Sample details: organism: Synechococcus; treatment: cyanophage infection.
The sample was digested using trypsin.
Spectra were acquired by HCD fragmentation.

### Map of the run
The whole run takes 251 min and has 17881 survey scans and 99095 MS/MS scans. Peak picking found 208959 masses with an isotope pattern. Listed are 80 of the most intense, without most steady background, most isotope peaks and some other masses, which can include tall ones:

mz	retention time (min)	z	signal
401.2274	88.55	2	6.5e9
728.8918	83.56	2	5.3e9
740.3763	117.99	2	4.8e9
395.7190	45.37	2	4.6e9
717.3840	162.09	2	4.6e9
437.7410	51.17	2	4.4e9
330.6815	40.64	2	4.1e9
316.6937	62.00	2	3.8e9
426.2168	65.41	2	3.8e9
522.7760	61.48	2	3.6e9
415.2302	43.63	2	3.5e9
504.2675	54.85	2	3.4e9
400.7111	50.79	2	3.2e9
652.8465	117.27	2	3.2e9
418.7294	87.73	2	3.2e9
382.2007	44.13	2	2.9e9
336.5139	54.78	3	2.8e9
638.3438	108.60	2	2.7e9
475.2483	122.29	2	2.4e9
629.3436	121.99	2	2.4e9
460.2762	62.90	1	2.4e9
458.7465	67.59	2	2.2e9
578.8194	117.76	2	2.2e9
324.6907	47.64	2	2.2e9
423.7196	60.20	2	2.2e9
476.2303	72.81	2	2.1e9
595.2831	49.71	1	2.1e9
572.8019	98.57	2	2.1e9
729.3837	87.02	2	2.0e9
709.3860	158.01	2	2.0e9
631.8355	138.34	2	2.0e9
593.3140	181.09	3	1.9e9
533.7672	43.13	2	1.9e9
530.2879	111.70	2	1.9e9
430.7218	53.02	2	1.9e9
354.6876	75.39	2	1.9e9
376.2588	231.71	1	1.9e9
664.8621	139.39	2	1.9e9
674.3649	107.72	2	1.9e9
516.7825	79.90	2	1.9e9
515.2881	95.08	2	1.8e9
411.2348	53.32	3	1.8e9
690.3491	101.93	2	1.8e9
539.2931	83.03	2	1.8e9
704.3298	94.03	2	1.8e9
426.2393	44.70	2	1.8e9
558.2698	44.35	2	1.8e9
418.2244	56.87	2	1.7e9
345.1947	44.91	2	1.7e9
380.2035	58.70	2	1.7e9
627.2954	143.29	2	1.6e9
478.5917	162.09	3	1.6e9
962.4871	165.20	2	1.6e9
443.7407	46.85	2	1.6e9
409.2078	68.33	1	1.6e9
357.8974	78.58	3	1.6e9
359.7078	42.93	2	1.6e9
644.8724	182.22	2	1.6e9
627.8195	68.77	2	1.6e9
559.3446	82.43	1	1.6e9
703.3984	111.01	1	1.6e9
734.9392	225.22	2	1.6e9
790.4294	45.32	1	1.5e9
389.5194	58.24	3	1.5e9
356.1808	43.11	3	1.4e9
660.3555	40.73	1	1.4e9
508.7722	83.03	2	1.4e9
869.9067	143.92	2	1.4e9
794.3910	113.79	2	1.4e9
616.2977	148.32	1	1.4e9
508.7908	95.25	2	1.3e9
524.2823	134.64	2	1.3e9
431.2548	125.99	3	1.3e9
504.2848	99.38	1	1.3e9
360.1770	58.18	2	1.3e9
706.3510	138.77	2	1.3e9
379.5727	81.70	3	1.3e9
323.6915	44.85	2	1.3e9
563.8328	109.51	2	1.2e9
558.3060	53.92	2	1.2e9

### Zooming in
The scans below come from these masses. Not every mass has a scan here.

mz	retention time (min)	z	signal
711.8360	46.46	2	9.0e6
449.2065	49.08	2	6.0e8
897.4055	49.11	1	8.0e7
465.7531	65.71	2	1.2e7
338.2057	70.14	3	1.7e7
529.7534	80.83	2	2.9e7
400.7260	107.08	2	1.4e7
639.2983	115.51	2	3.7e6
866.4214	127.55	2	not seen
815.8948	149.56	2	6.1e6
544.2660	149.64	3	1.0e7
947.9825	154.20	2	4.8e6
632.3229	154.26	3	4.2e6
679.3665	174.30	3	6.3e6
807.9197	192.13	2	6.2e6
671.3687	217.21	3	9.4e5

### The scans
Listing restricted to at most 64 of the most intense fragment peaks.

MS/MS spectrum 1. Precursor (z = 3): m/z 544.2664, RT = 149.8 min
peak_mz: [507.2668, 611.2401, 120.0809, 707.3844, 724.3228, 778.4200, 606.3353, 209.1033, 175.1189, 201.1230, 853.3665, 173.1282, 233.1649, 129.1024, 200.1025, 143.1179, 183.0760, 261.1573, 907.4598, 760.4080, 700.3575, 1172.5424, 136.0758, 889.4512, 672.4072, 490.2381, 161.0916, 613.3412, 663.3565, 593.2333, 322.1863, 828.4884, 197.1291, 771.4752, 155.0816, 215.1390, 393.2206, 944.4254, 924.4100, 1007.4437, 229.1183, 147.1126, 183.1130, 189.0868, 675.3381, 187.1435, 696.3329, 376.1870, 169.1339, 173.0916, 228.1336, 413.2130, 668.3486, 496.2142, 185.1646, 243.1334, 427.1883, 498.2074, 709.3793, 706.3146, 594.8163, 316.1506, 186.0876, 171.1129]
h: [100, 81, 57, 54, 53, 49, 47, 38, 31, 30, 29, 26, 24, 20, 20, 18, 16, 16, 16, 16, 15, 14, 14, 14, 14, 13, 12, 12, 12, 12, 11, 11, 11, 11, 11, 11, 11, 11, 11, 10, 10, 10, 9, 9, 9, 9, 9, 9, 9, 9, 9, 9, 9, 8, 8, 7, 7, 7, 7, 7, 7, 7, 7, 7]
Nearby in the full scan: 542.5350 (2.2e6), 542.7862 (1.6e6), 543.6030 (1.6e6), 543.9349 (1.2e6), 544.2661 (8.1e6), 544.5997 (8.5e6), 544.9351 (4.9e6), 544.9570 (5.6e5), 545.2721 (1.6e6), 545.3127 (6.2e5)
Peptide: AHSEADIEATVNAFR
Confidence: 0.99
Other possibilities: -
Peak labels: 507.2668 y4+, 611.2401 b6+, 120.0809 imm F, 707.3844 y6+, 724.3228 b7+, 778.4200 y7+, 606.3353 y5+, 209.1033 b2+, 175.1189 y1+, 201.1230 int. TV, 853.3665 b8+, 173.1282 int. TV-CO, 907.4598 y8+, 760.4080 y7-H2O+, 889.4512 y8-H2O+, 490.2381 y4-NH3+, 593.2333 b6-H2O+, 322.1863 y2+, 155.0816 int. AT-H2O, 215.1390 int. IE-CO, 393.2206 y3+, 924.4100 b9+, 1007.4437 b10-H2O+, 229.1183 int. DI, 183.1130 int. TV-H2O, 696.3329 a7+, 173.0916 int. AT, 496.2142 b5+, 243.1334 int. IE, 427.1883 b8++, 706.3146 b7-H2O+, 186.0876 int. NA

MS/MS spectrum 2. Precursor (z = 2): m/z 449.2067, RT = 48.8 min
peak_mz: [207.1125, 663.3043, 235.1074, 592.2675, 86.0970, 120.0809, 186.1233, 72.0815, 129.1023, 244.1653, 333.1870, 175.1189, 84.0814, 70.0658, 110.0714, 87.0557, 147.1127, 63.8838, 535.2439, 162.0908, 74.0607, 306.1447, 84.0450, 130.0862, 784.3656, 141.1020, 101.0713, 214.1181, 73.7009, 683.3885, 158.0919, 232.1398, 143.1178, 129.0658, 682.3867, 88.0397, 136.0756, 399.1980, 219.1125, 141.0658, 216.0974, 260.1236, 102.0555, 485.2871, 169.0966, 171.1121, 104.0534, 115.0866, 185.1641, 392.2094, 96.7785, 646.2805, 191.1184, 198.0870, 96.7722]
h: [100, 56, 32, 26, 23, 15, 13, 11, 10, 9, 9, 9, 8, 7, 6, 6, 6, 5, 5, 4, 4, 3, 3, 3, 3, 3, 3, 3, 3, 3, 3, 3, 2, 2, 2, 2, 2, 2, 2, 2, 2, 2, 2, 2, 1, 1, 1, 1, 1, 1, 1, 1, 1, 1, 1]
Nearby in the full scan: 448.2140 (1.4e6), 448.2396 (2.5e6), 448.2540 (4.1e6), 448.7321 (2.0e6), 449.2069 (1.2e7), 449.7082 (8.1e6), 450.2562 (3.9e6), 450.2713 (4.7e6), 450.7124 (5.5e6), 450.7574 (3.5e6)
Peptide: SFAGSDSAR
Confidence: 0.99
Other possibilities: -
Peak labels: 207.1125 a2+, 663.3043 y7+, 235.1074 b2+, 592.2675 y6+, 120.0809 imm F, 333.1870 y3+, 175.1189 y1+, 535.2439 y5+, 306.1447 b3+, 101.0713 int. AG-CO, 158.0919 y1-NH3+, 129.0658 int. AG, 88.0397 imm D, 219.1125 int. FA, 216.0974 y4-NH3++, 646.2805 y7-NH3+, 191.1184 int. FA-CO

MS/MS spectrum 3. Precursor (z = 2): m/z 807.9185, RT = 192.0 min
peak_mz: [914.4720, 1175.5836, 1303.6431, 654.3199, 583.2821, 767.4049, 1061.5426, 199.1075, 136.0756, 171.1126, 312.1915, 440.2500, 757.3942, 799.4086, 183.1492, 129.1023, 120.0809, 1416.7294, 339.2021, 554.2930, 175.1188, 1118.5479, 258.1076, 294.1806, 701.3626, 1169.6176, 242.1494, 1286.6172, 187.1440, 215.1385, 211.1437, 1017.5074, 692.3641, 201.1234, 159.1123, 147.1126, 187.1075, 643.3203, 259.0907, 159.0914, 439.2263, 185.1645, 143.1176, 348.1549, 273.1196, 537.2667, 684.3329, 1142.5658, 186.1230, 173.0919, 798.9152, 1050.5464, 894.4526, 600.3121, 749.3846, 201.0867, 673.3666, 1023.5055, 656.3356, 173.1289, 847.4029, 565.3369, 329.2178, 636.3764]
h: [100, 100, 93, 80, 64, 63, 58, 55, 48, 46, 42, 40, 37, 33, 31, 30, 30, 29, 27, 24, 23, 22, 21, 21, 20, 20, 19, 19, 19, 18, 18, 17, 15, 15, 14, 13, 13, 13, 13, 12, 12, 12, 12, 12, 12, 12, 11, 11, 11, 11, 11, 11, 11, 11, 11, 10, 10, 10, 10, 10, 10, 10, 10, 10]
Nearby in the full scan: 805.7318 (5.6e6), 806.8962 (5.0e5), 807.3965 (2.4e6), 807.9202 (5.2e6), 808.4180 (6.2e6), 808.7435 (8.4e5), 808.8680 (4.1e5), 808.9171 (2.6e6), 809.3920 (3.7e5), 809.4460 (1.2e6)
Peptide: TPIQNFFLAGSYTR
Confidence: 0.99
Other possibilities: -
Peak labels: 914.4720 y8+, 1175.5836 y10+, 1303.6431 y11+, 654.3199 y6+, 583.2821 y5+, 767.4049 y7+, 1061.5426 y9+, 199.1075 b2+, 136.0756 imm Y, 171.1126 a2+, 312.1915 b3+, 440.2500 b4+, 757.3942 y13++, 799.4086 p-NH3++, 183.1492 int. PI-CO, 120.0809 imm F, 1416.7294 y12+, 339.2021 int. PIQ, 554.2930 b5+, 175.1188 y1+, 294.1806 b3-H2O+, 701.3626 b6+, 242.1494 int. IQ, 1286.6172 y11-NH3+, 211.1437 int. PI, 643.3203 y11-H2O++, 439.2263 y3+, 537.2667 b5-NH3+, 684.3329 b6-NH3+, 798.9152 p-H2O++, 600.3121 int. PIQNF, 673.3666 a6+

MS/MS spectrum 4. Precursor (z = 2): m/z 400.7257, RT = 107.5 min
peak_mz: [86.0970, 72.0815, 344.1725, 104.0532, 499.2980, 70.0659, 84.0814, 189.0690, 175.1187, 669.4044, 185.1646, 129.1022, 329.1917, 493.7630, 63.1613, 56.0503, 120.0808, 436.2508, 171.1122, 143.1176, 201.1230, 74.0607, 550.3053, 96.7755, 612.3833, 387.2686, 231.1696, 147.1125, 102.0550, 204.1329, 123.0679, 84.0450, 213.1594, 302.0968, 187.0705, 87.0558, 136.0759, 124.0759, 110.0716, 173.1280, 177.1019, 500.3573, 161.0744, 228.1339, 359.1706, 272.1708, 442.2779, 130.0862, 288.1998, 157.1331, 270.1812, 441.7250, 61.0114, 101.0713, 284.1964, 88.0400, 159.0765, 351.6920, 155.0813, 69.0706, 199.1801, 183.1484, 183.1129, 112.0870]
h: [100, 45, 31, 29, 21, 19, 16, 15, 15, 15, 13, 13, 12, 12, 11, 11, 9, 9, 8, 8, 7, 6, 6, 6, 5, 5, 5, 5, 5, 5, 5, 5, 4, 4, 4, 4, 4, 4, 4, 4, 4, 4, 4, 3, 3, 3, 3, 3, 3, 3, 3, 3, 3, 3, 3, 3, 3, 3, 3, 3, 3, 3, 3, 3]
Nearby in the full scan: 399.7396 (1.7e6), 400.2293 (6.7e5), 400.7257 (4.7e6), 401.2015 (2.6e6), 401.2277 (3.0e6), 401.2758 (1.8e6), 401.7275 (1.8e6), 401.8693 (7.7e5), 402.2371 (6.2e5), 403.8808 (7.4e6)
Peptide: MGLGIGPR
Confidence: 0.50
Other possibilities: MGIGIGPR (0.50)
Leucine and isoleucine cannot be told apart here.
Peak labels, assuming the first: 86.0970 imm L/I, 104.0532 imm M, 499.2980 y5+, 70.0659 imm P, 189.0690 b2+, 175.1187 y1+, 669.4044 y7+, 329.1917 y3+, 171.1122 int. GL, 143.1176 int. GL-CO, 612.3833 y6+, 161.0744 a2+, 228.1339 int. GLG, 359.1706 b4+, 272.1708 y2+, 442.2779 y4+, 284.1964 int. LGI, 155.0813 int. GP, 112.0870 imm R-NH3

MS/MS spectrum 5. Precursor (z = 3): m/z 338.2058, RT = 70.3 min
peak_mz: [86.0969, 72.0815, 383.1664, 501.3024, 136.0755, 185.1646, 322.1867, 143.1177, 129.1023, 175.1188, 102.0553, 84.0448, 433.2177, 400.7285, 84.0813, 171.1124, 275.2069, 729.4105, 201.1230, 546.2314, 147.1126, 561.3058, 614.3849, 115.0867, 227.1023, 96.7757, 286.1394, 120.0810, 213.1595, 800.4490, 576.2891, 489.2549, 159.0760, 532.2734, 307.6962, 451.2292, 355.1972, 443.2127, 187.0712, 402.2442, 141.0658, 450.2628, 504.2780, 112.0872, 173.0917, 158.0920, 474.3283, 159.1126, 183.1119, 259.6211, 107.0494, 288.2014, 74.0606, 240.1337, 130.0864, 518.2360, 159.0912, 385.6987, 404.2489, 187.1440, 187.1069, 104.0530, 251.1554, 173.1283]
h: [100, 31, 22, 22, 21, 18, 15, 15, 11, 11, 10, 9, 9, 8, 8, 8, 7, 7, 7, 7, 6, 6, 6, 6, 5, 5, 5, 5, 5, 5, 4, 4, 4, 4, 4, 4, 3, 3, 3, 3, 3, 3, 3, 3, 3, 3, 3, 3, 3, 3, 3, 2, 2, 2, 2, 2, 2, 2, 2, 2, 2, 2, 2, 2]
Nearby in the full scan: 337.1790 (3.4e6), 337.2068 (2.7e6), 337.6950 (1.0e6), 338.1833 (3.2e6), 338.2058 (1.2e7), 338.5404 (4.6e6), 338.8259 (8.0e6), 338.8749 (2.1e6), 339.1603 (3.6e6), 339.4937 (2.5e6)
Peptide: IVADLPEKK
Confidence: 0.99
Other possibilities: -
Peak labels: 86.0969 imm L/I, 72.0815 imm V, 501.3024 y4+, 185.1646 a2+, 143.1177 int. VA-CO, 129.1023 y1-H2O+, 102.0553 imm E, 84.0448 imm E-H2O, 400.7285 y7++, 84.0813 imm K-NH3, 171.1124 int. VA, 275.2069 y2+, 729.4105 y6+, 147.1126 y1+, 614.3849 y5+, 227.1023 int. PE, 286.1394 int. VAD, 213.1595 b2+, 800.4490 y7+, 159.0760 int. AD-CO, 307.6962 y5++, 355.1972 int. PEK, 187.0712 int. AD, 450.2628 y8++, 74.0606 y1++, 130.0864 y1-NH3+, 404.2489 y3+, 251.1554 y4++

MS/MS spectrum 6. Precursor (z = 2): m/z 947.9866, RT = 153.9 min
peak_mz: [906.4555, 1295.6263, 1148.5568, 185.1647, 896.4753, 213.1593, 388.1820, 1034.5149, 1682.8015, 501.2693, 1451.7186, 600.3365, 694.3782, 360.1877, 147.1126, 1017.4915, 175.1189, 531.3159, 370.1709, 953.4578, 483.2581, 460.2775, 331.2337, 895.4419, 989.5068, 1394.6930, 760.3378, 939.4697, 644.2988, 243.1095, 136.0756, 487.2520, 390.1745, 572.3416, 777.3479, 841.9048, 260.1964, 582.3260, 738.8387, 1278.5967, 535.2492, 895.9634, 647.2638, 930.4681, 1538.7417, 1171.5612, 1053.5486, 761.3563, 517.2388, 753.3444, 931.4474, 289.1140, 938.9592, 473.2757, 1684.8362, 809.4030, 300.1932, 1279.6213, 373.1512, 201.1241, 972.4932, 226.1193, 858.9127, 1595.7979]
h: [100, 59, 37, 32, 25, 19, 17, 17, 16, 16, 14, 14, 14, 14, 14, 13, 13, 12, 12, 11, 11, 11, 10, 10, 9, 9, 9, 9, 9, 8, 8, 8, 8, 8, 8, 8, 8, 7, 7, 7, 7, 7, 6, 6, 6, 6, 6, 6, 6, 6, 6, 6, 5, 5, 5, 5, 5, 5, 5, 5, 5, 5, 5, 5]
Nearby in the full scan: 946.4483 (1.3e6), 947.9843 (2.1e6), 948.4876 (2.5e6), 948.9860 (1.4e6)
Peptide: IVSGSGVFNQPDYAEAIK
Confidence: 0.90
Other possibilities: -
Peak labels: 906.4555 y8+, 1295.6263 y11+, 1148.5568 y10+, 185.1647 a2+, 213.1593 b2+, 1034.5149 y9+, 1682.8015 y16+, 501.2693 b6+, 1451.7186 y13+, 600.3365 b7+, 694.3782 y6+, 147.1126 y1+, 1017.4915 y9-NH3+, 531.3159 y5+, 483.2581 b6-H2O+, 460.2775 y4+, 331.2337 y3+, 989.5068 b10+, 1394.6930 y12+, 939.4697 p-NH3++, 243.1095 int. NQ, 136.0756 imm Y, 390.1745 int. FNQ, 572.3416 a7+, 841.9048 y16++, 260.1964 y2+, 582.3260 b7-H2O+, 1278.5967 y11-NH3+, 647.2638 int. PDYAEA, 1538.7417 y14+, 761.3563 y14-NH3++, 289.1140 int. SGSG, 809.4030 y7+, 300.1932 b3+, 226.1193 int. QP

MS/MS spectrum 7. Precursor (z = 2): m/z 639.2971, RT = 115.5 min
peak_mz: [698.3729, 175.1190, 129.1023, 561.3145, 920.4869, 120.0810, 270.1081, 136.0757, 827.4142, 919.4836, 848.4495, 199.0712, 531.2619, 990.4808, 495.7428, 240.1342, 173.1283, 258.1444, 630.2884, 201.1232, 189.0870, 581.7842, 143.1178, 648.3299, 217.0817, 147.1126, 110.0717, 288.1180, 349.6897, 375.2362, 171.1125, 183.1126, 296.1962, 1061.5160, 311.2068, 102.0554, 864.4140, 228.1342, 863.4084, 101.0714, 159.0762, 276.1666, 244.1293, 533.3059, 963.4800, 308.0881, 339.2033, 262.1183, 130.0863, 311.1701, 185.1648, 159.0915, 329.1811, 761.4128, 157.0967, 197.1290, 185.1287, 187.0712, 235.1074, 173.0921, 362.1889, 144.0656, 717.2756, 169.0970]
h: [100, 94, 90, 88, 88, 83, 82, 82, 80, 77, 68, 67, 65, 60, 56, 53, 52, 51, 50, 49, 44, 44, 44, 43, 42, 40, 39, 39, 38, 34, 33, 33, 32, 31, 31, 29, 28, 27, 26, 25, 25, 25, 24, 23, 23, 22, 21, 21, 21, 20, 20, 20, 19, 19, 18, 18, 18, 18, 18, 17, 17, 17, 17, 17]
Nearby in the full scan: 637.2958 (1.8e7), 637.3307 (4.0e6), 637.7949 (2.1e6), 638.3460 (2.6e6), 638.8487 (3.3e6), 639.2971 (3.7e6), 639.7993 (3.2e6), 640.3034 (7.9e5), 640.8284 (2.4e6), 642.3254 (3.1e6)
Peptide: DTAYEHWVTR
Confidence: 0.99
Other possibilities: -
Peak labels: 698.3729 y5+, 175.1190 y1+, 561.3145 y4+, 270.1081 b3-H2O+, 136.0757 imm Y, 827.4142 y6+, 199.0712 b2-H2O+, 531.2619 y8++, 990.4808 y7+, 495.7428 y7++, 173.1283 int. VT-CO, 630.2884 p-H2O++, 201.1232 int. VT, 189.0870 a2+, 581.7842 y9++, 217.0817 b2+, 110.0717 imm H, 288.1180 b3+, 349.6897 y5++, 375.2362 y3+, 183.1126 int. VT-H2O, 1061.5160 y8+, 102.0554 imm E, 276.1666 y2+, 159.0915 imm W, 235.1074 int. AY, 173.0921 int. TA

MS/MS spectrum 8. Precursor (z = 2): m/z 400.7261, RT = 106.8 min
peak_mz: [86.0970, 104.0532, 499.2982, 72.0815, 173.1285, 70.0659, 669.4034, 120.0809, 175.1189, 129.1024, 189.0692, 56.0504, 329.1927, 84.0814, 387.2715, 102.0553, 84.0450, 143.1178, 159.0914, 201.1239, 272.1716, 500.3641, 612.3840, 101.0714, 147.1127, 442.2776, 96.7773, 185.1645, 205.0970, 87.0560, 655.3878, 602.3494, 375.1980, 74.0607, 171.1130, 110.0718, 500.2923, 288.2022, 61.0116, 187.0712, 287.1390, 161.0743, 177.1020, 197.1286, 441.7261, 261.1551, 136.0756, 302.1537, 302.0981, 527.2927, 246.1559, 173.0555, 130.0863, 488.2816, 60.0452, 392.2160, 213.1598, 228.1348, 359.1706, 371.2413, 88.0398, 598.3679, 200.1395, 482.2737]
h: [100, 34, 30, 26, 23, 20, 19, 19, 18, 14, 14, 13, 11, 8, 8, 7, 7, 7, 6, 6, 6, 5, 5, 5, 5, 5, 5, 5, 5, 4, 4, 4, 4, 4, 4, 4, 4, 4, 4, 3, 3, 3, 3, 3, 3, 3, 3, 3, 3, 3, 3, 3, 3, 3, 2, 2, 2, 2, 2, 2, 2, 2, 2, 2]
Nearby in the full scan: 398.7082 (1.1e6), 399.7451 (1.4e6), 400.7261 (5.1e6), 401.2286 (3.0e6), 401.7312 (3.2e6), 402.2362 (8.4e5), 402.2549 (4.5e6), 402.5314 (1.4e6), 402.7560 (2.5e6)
Peptide: MGLGIGPR
Confidence: 0.50
Other possibilities: MGIGIGPR (0.50)
Leucine and isoleucine cannot be told apart here.
Peak labels, assuming the first: 86.0970 imm L/I, 104.0532 imm M, 499.2982 y5+, 70.0659 imm P, 669.4034 y7+, 175.1189 y1+, 189.0692 b2+, 329.1927 y3+, 143.1178 int. GL-CO, 272.1716 y2+, 612.3840 y6+, 442.2776 y4+, 171.1130 int. GL, 161.0743 a2+, 302.1537 b3+, 392.2160 p-NH3++, 228.1348 int. GLG, 359.1706 b4+, 482.2737 y5-NH3+

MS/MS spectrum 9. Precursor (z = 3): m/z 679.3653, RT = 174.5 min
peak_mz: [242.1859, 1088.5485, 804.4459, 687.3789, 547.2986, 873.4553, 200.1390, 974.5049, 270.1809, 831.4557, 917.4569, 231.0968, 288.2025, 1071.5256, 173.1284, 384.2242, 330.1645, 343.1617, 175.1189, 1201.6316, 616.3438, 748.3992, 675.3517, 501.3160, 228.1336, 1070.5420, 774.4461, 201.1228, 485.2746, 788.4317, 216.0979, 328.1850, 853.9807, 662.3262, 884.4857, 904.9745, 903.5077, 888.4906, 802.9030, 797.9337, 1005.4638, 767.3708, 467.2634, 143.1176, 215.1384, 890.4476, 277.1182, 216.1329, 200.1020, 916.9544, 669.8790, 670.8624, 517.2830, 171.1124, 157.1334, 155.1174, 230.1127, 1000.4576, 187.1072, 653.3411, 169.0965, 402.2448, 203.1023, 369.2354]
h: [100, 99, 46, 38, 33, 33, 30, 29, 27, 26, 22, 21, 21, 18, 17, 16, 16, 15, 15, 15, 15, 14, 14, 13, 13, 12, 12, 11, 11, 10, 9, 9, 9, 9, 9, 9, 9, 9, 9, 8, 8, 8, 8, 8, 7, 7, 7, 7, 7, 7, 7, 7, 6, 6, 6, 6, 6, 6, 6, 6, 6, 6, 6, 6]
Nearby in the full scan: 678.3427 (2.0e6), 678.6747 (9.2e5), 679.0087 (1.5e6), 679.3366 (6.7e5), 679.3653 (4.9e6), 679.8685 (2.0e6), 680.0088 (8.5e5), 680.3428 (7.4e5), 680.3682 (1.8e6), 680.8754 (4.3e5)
Peptide: (cam)-GIDVVSGGTDNHVVLLDLR
Confidence: 0.35
Other possibilities: another sequence or form (0.65)
Peak labels: 200.1390 a2+, 288.2025 y2+, 343.1617 b3+, 175.1189 y1+, 748.3992 y14++, 228.1336 b2+, 904.9745 y17++, 797.9337 y15++

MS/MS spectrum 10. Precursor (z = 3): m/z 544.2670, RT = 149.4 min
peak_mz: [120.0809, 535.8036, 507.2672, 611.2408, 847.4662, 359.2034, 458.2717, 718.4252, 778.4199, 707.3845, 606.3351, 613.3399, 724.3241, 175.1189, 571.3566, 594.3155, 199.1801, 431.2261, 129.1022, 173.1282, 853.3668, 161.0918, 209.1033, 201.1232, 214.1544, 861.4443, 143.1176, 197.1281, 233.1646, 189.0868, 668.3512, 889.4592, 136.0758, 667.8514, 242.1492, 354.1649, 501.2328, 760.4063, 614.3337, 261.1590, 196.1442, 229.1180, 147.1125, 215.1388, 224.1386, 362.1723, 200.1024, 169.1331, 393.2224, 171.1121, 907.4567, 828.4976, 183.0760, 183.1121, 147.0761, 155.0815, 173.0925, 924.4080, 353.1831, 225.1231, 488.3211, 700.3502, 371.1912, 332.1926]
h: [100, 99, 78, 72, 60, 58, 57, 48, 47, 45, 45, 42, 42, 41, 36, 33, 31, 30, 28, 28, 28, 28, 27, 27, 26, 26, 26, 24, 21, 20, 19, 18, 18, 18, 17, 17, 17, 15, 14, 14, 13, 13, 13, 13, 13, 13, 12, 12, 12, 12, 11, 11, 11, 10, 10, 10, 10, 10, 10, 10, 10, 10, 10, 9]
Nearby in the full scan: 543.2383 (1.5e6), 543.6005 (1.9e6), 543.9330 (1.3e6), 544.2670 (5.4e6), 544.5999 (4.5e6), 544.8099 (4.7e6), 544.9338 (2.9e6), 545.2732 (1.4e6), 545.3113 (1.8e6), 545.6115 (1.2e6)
The same precursor as scan 1 and at about the same time. Recurring here: scan 1's b9+, y1+, y3+, y4+, y5+, y6+, y7+ and y8+.
Peptide: AHSEADIEATVNAFR
Confidence: 0.99
Other possibilities: -
Peak labels: 120.0809 imm F, 507.2672 y4+, 611.2408 b6+, 778.4199 y7+, 707.3845 y6+, 606.3351 y5+, 724.3241 b7+, 175.1189 y1+, 853.3668 b8+, 209.1033 b2+, 889.4592 y8-H2O+, 760.4063 y7-H2O+, 393.2224 y3+, 907.4567 y8+, 924.4080 b9+

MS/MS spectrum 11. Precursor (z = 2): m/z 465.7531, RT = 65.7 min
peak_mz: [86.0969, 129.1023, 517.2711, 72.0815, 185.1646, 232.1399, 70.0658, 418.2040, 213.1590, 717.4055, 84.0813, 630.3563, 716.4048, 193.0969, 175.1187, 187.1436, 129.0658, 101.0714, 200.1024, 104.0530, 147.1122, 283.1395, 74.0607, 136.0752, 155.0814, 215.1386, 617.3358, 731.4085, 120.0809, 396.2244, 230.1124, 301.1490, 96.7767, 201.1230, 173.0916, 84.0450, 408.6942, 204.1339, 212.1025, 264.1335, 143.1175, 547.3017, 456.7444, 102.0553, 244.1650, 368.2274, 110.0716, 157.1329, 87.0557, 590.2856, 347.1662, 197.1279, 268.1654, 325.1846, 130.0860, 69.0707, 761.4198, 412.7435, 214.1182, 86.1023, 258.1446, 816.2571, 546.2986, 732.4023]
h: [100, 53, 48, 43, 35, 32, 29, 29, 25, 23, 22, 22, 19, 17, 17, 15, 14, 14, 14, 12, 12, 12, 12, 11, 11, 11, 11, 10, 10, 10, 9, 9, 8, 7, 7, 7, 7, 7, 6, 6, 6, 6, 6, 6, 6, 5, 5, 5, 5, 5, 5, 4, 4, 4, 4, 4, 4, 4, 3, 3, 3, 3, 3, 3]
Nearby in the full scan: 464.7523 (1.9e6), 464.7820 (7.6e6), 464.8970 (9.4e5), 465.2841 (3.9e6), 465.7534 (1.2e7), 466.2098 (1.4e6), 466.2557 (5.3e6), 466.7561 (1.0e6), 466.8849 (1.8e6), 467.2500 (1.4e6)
Peptide: SAAAIGLDGR
Confidence: 0.99
Other possibilities: -
Peak labels: 86.0969 imm L/I, 517.2711 y5+, 232.1399 y2+, 630.3563 y6+, 175.1187 y1+, 283.1395 b4-H2O+, 396.2244 b5-H2O+, 230.1124 b3+, 301.1490 b4+, 212.1025 b3-H2O+, 456.7444 p-H2O++, 347.1662 y3+, 214.1182 int. AAA

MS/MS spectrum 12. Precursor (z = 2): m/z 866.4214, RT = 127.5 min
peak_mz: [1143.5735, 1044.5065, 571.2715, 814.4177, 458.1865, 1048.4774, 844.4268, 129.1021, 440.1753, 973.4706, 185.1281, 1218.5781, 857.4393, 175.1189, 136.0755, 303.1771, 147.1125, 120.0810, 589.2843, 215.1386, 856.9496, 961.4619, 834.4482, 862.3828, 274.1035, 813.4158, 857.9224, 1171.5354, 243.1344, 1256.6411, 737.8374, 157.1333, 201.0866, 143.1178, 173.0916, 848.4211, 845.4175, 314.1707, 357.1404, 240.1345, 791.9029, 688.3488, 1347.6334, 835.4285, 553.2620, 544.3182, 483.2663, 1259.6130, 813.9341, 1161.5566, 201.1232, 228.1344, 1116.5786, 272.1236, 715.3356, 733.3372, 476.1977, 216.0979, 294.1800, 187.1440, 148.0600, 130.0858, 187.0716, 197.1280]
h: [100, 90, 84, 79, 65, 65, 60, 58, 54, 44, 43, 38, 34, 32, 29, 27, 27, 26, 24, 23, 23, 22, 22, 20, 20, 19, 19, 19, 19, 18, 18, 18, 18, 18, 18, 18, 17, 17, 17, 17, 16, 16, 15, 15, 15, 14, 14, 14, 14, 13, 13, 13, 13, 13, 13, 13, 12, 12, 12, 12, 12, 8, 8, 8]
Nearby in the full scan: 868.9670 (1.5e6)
Peptide: LAEAEGISVEDDAVDAK
Confidence: 0.99
Other possibilities: -
Peak labels: 571.2715 b6+, 1048.4774 y10+, 129.1021 y1-H2O+, 185.1281 b2+, 1218.5781 y12+, 147.1125 y1+, 961.4619 y9+, 862.3828 y8+, 157.1333 a2+, 314.1707 b3+, 1347.6334 y13+, 553.2620 b6-H2O+, 1161.5566 y11+, 201.1232 y2-NH3+, 272.1236 int. AEA, 715.3356 y7-H2O+, 733.3372 y7+, 130.0858 y1-NH3+

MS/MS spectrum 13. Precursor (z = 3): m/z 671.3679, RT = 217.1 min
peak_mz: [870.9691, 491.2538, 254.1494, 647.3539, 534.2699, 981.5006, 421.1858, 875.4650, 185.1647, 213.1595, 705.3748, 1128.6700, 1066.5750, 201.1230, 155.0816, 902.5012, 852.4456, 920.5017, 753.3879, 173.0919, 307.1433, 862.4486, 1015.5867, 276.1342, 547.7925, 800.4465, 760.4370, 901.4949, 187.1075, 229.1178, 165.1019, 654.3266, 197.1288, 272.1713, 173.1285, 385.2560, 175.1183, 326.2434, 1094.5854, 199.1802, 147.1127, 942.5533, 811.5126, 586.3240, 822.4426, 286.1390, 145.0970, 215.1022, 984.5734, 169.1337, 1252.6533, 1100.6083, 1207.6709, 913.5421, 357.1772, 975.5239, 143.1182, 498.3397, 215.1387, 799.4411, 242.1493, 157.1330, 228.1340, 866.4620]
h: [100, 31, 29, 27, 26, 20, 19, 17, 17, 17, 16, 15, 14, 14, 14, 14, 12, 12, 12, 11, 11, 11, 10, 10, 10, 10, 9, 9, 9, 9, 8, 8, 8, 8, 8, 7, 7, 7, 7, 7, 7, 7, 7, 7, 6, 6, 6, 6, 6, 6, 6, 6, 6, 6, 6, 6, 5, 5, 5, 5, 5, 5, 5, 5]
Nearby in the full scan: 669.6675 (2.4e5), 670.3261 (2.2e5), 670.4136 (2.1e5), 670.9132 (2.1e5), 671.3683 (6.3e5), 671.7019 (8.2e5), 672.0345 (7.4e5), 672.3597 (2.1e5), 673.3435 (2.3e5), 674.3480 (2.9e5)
Peptide: ATVPGVREDVLDILLNC(cam)K
Confidence: 0.99
Other possibilities: -
Peak labels: 870.9691 y15++, 254.1494 b3-H2O+, 647.3539 y5+, 534.2699 y4+, 421.1858 y3+, 875.4650 y7+, 185.1647 int. VL-CO, 213.1595 int. VL, 201.1230 int. TV, 155.0816 b2-H2O+, 920.5017 y16++, 173.0919 b2+, 307.1433 y2+, 862.4486 y15-NH3++, 760.4370 y6+, 187.1075 int. DV-CO, 229.1178 int. LD, 197.1288 int. VP, 173.1285 int. TV-CO, 147.1127 y1+, 822.4426 y14++, 145.0970 a2+, 215.1022 int. DV, 169.1337 int. VP-CO, 1252.6533 b12+, 228.1340 int. LN

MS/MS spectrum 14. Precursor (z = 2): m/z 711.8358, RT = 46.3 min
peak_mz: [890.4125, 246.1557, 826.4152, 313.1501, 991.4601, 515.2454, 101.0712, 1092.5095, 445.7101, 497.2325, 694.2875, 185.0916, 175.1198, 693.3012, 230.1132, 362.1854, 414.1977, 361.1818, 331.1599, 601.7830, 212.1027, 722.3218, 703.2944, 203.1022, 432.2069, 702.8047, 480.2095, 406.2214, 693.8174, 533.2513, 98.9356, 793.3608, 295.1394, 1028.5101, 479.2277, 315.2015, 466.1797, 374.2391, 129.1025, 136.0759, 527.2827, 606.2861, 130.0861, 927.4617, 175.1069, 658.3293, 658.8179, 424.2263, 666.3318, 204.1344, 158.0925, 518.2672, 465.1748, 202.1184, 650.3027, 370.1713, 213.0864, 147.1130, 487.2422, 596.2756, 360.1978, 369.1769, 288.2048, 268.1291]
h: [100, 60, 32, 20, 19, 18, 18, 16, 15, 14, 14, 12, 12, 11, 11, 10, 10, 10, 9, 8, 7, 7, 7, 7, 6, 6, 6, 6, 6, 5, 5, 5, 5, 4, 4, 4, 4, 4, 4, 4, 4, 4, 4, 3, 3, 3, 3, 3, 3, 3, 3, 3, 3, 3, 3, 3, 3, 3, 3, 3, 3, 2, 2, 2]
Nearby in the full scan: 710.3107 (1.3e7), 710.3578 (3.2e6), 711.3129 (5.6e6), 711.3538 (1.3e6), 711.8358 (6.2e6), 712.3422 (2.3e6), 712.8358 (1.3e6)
Peptide: TTQTTPAGM(ox)SAANR
Confidence: 0.99
Other possibilities: -
Peak labels: 890.4125 y9+, 826.4152 y9-CH4SO+, 313.1501 b3-H2O+, 991.4601 y10+, 515.2454 b5-H2O+, 101.0712 imm Q, 1092.5095 y11+, 445.7101 y9++, 185.0916 b2-H2O+, 175.1198 y1+, 230.1132 int. TQ, 414.1977 b4-H2O+, 331.1599 b3+, 601.7830 y12-H2O++, 212.1027 int. TQ-H2O, 722.3218 y7+, 203.1022 b2+, 432.2069 b4+, 533.2513 b5+, 793.3608 y8+, 1028.5101 y11-CH4SO+, 927.4617 y10-CH4SO+, 175.1069 a2+, 658.3293 y7-CH4SO+, 158.0925 y1-NH3+, 518.2672 y5+, 202.1184 int. TQ-CO, 360.1978 y3+

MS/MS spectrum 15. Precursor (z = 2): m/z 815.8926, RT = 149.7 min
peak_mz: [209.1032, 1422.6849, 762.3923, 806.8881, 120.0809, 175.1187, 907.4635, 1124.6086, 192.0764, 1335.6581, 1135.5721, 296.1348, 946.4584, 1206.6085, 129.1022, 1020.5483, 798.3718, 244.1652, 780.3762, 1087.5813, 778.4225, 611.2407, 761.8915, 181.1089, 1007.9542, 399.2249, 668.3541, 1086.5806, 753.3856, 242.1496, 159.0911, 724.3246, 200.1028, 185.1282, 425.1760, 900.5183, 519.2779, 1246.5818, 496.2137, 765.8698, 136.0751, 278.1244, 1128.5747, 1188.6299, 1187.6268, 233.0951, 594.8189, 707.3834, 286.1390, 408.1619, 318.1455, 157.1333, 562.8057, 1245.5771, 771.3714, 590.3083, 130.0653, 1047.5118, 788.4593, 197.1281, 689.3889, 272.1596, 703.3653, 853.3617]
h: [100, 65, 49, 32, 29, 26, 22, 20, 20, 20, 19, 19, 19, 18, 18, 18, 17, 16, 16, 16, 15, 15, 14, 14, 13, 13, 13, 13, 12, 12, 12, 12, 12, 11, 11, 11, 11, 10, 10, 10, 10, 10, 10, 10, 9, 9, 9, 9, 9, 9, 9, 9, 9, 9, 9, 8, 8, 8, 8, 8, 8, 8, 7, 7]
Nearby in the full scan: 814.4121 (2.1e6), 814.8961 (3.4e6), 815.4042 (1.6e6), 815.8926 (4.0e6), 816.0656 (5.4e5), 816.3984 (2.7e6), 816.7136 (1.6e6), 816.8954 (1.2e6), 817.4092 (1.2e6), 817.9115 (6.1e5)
Same neutral mass as scan 1, at another charge and at about the same time. The peaks in common include scan 1's b5+, b6+, b7+, b8+, y1+, y6+, y7+ and y8+.
Peptide: AHSEADIEATVNAFR
Confidence: 0.99
Other possibilities: -
Peak labels: 209.1032 b2+, 1422.6849 y13+, 806.8881 p-H2O++, 120.0809 imm F, 175.1187 y1+, 907.4635 y8+, 1335.6581 y12+, 1135.5721 y10+, 296.1348 b3+, 1206.6085 y11+, 1020.5483 y9+, 780.3762 y14++, 778.4225 y7+, 611.2407 b6+, 181.1089 a2+, 724.3246 b7+, 425.1760 b4+, 496.2137 b5+, 278.1244 b3-H2O+, 707.3834 y6+, 771.3714 y14-H2O++, 272.1596 int. ATV, 853.3617 b8+

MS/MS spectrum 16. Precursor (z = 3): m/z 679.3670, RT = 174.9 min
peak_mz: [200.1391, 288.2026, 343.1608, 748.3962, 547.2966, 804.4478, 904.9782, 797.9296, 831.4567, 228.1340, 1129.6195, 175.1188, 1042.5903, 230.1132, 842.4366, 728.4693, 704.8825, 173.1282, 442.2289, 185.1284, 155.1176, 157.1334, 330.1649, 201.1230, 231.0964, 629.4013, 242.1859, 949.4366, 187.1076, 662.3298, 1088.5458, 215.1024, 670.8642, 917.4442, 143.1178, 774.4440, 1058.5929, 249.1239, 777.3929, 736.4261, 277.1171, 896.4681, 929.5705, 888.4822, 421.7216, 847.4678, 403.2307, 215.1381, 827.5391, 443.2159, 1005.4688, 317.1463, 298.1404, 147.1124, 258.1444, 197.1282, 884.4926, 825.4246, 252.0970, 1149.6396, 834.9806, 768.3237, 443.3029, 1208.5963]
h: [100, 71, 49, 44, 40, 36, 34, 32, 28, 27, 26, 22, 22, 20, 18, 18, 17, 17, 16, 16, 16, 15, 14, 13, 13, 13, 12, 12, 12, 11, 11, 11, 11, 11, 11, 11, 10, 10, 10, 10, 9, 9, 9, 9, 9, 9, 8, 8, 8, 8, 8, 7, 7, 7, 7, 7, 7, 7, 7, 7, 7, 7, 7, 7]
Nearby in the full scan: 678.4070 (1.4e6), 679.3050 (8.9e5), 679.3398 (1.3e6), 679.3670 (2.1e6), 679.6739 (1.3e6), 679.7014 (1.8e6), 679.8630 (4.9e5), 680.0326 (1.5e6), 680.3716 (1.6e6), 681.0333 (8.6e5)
Peptide: (cam)-GIDVVSGGTDNHVVLLDLR
Confidence: 0.70
Other possibilities: another sequence or form (0.30)
Peak labels: 200.1391 a2+, 288.2026 y2+, 343.1608 b3+, 748.3962 y14++, 904.9782 y17++, 797.9296 y15++, 228.1340 b2+, 175.1188 y1+, 728.4693 y6+, 704.8825 y13++, 442.2289 b4+, 629.4013 y5+, 187.1076 int. VS, 215.1024 int. DV, 896.4681 y17-NH3++, 847.4678 y16++, 403.2307 y3+, 827.5391 y7+

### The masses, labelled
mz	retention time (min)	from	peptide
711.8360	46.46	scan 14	TTQTTPAGM(ox)SAANR
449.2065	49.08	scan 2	SFAGSDSAR
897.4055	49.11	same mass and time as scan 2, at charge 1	SFAGSDSAR
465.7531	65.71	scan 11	SAAAIGLDGR
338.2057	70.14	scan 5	IVADLPEKK
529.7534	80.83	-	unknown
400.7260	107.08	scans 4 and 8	MGLGIGPR (I or L uncertain)
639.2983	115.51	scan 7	DTAYEHWVTR
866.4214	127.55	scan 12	LAEAEGISVEDDAVDAK
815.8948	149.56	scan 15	AHSEADIEATVNAFR
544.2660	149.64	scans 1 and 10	AHSEADIEATVNAFR
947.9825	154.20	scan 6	IVSGSGVFNQPDYAEAIK
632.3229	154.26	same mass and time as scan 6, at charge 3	IVSGSGVFNQPDYAEAIK
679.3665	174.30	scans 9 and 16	(cam)-GIDVVSGGTDNHVVLLDLR (uncertain)
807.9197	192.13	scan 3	TPIQNFFLAGSYTR
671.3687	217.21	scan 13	ATVPGVREDVLDILLNC(cam)K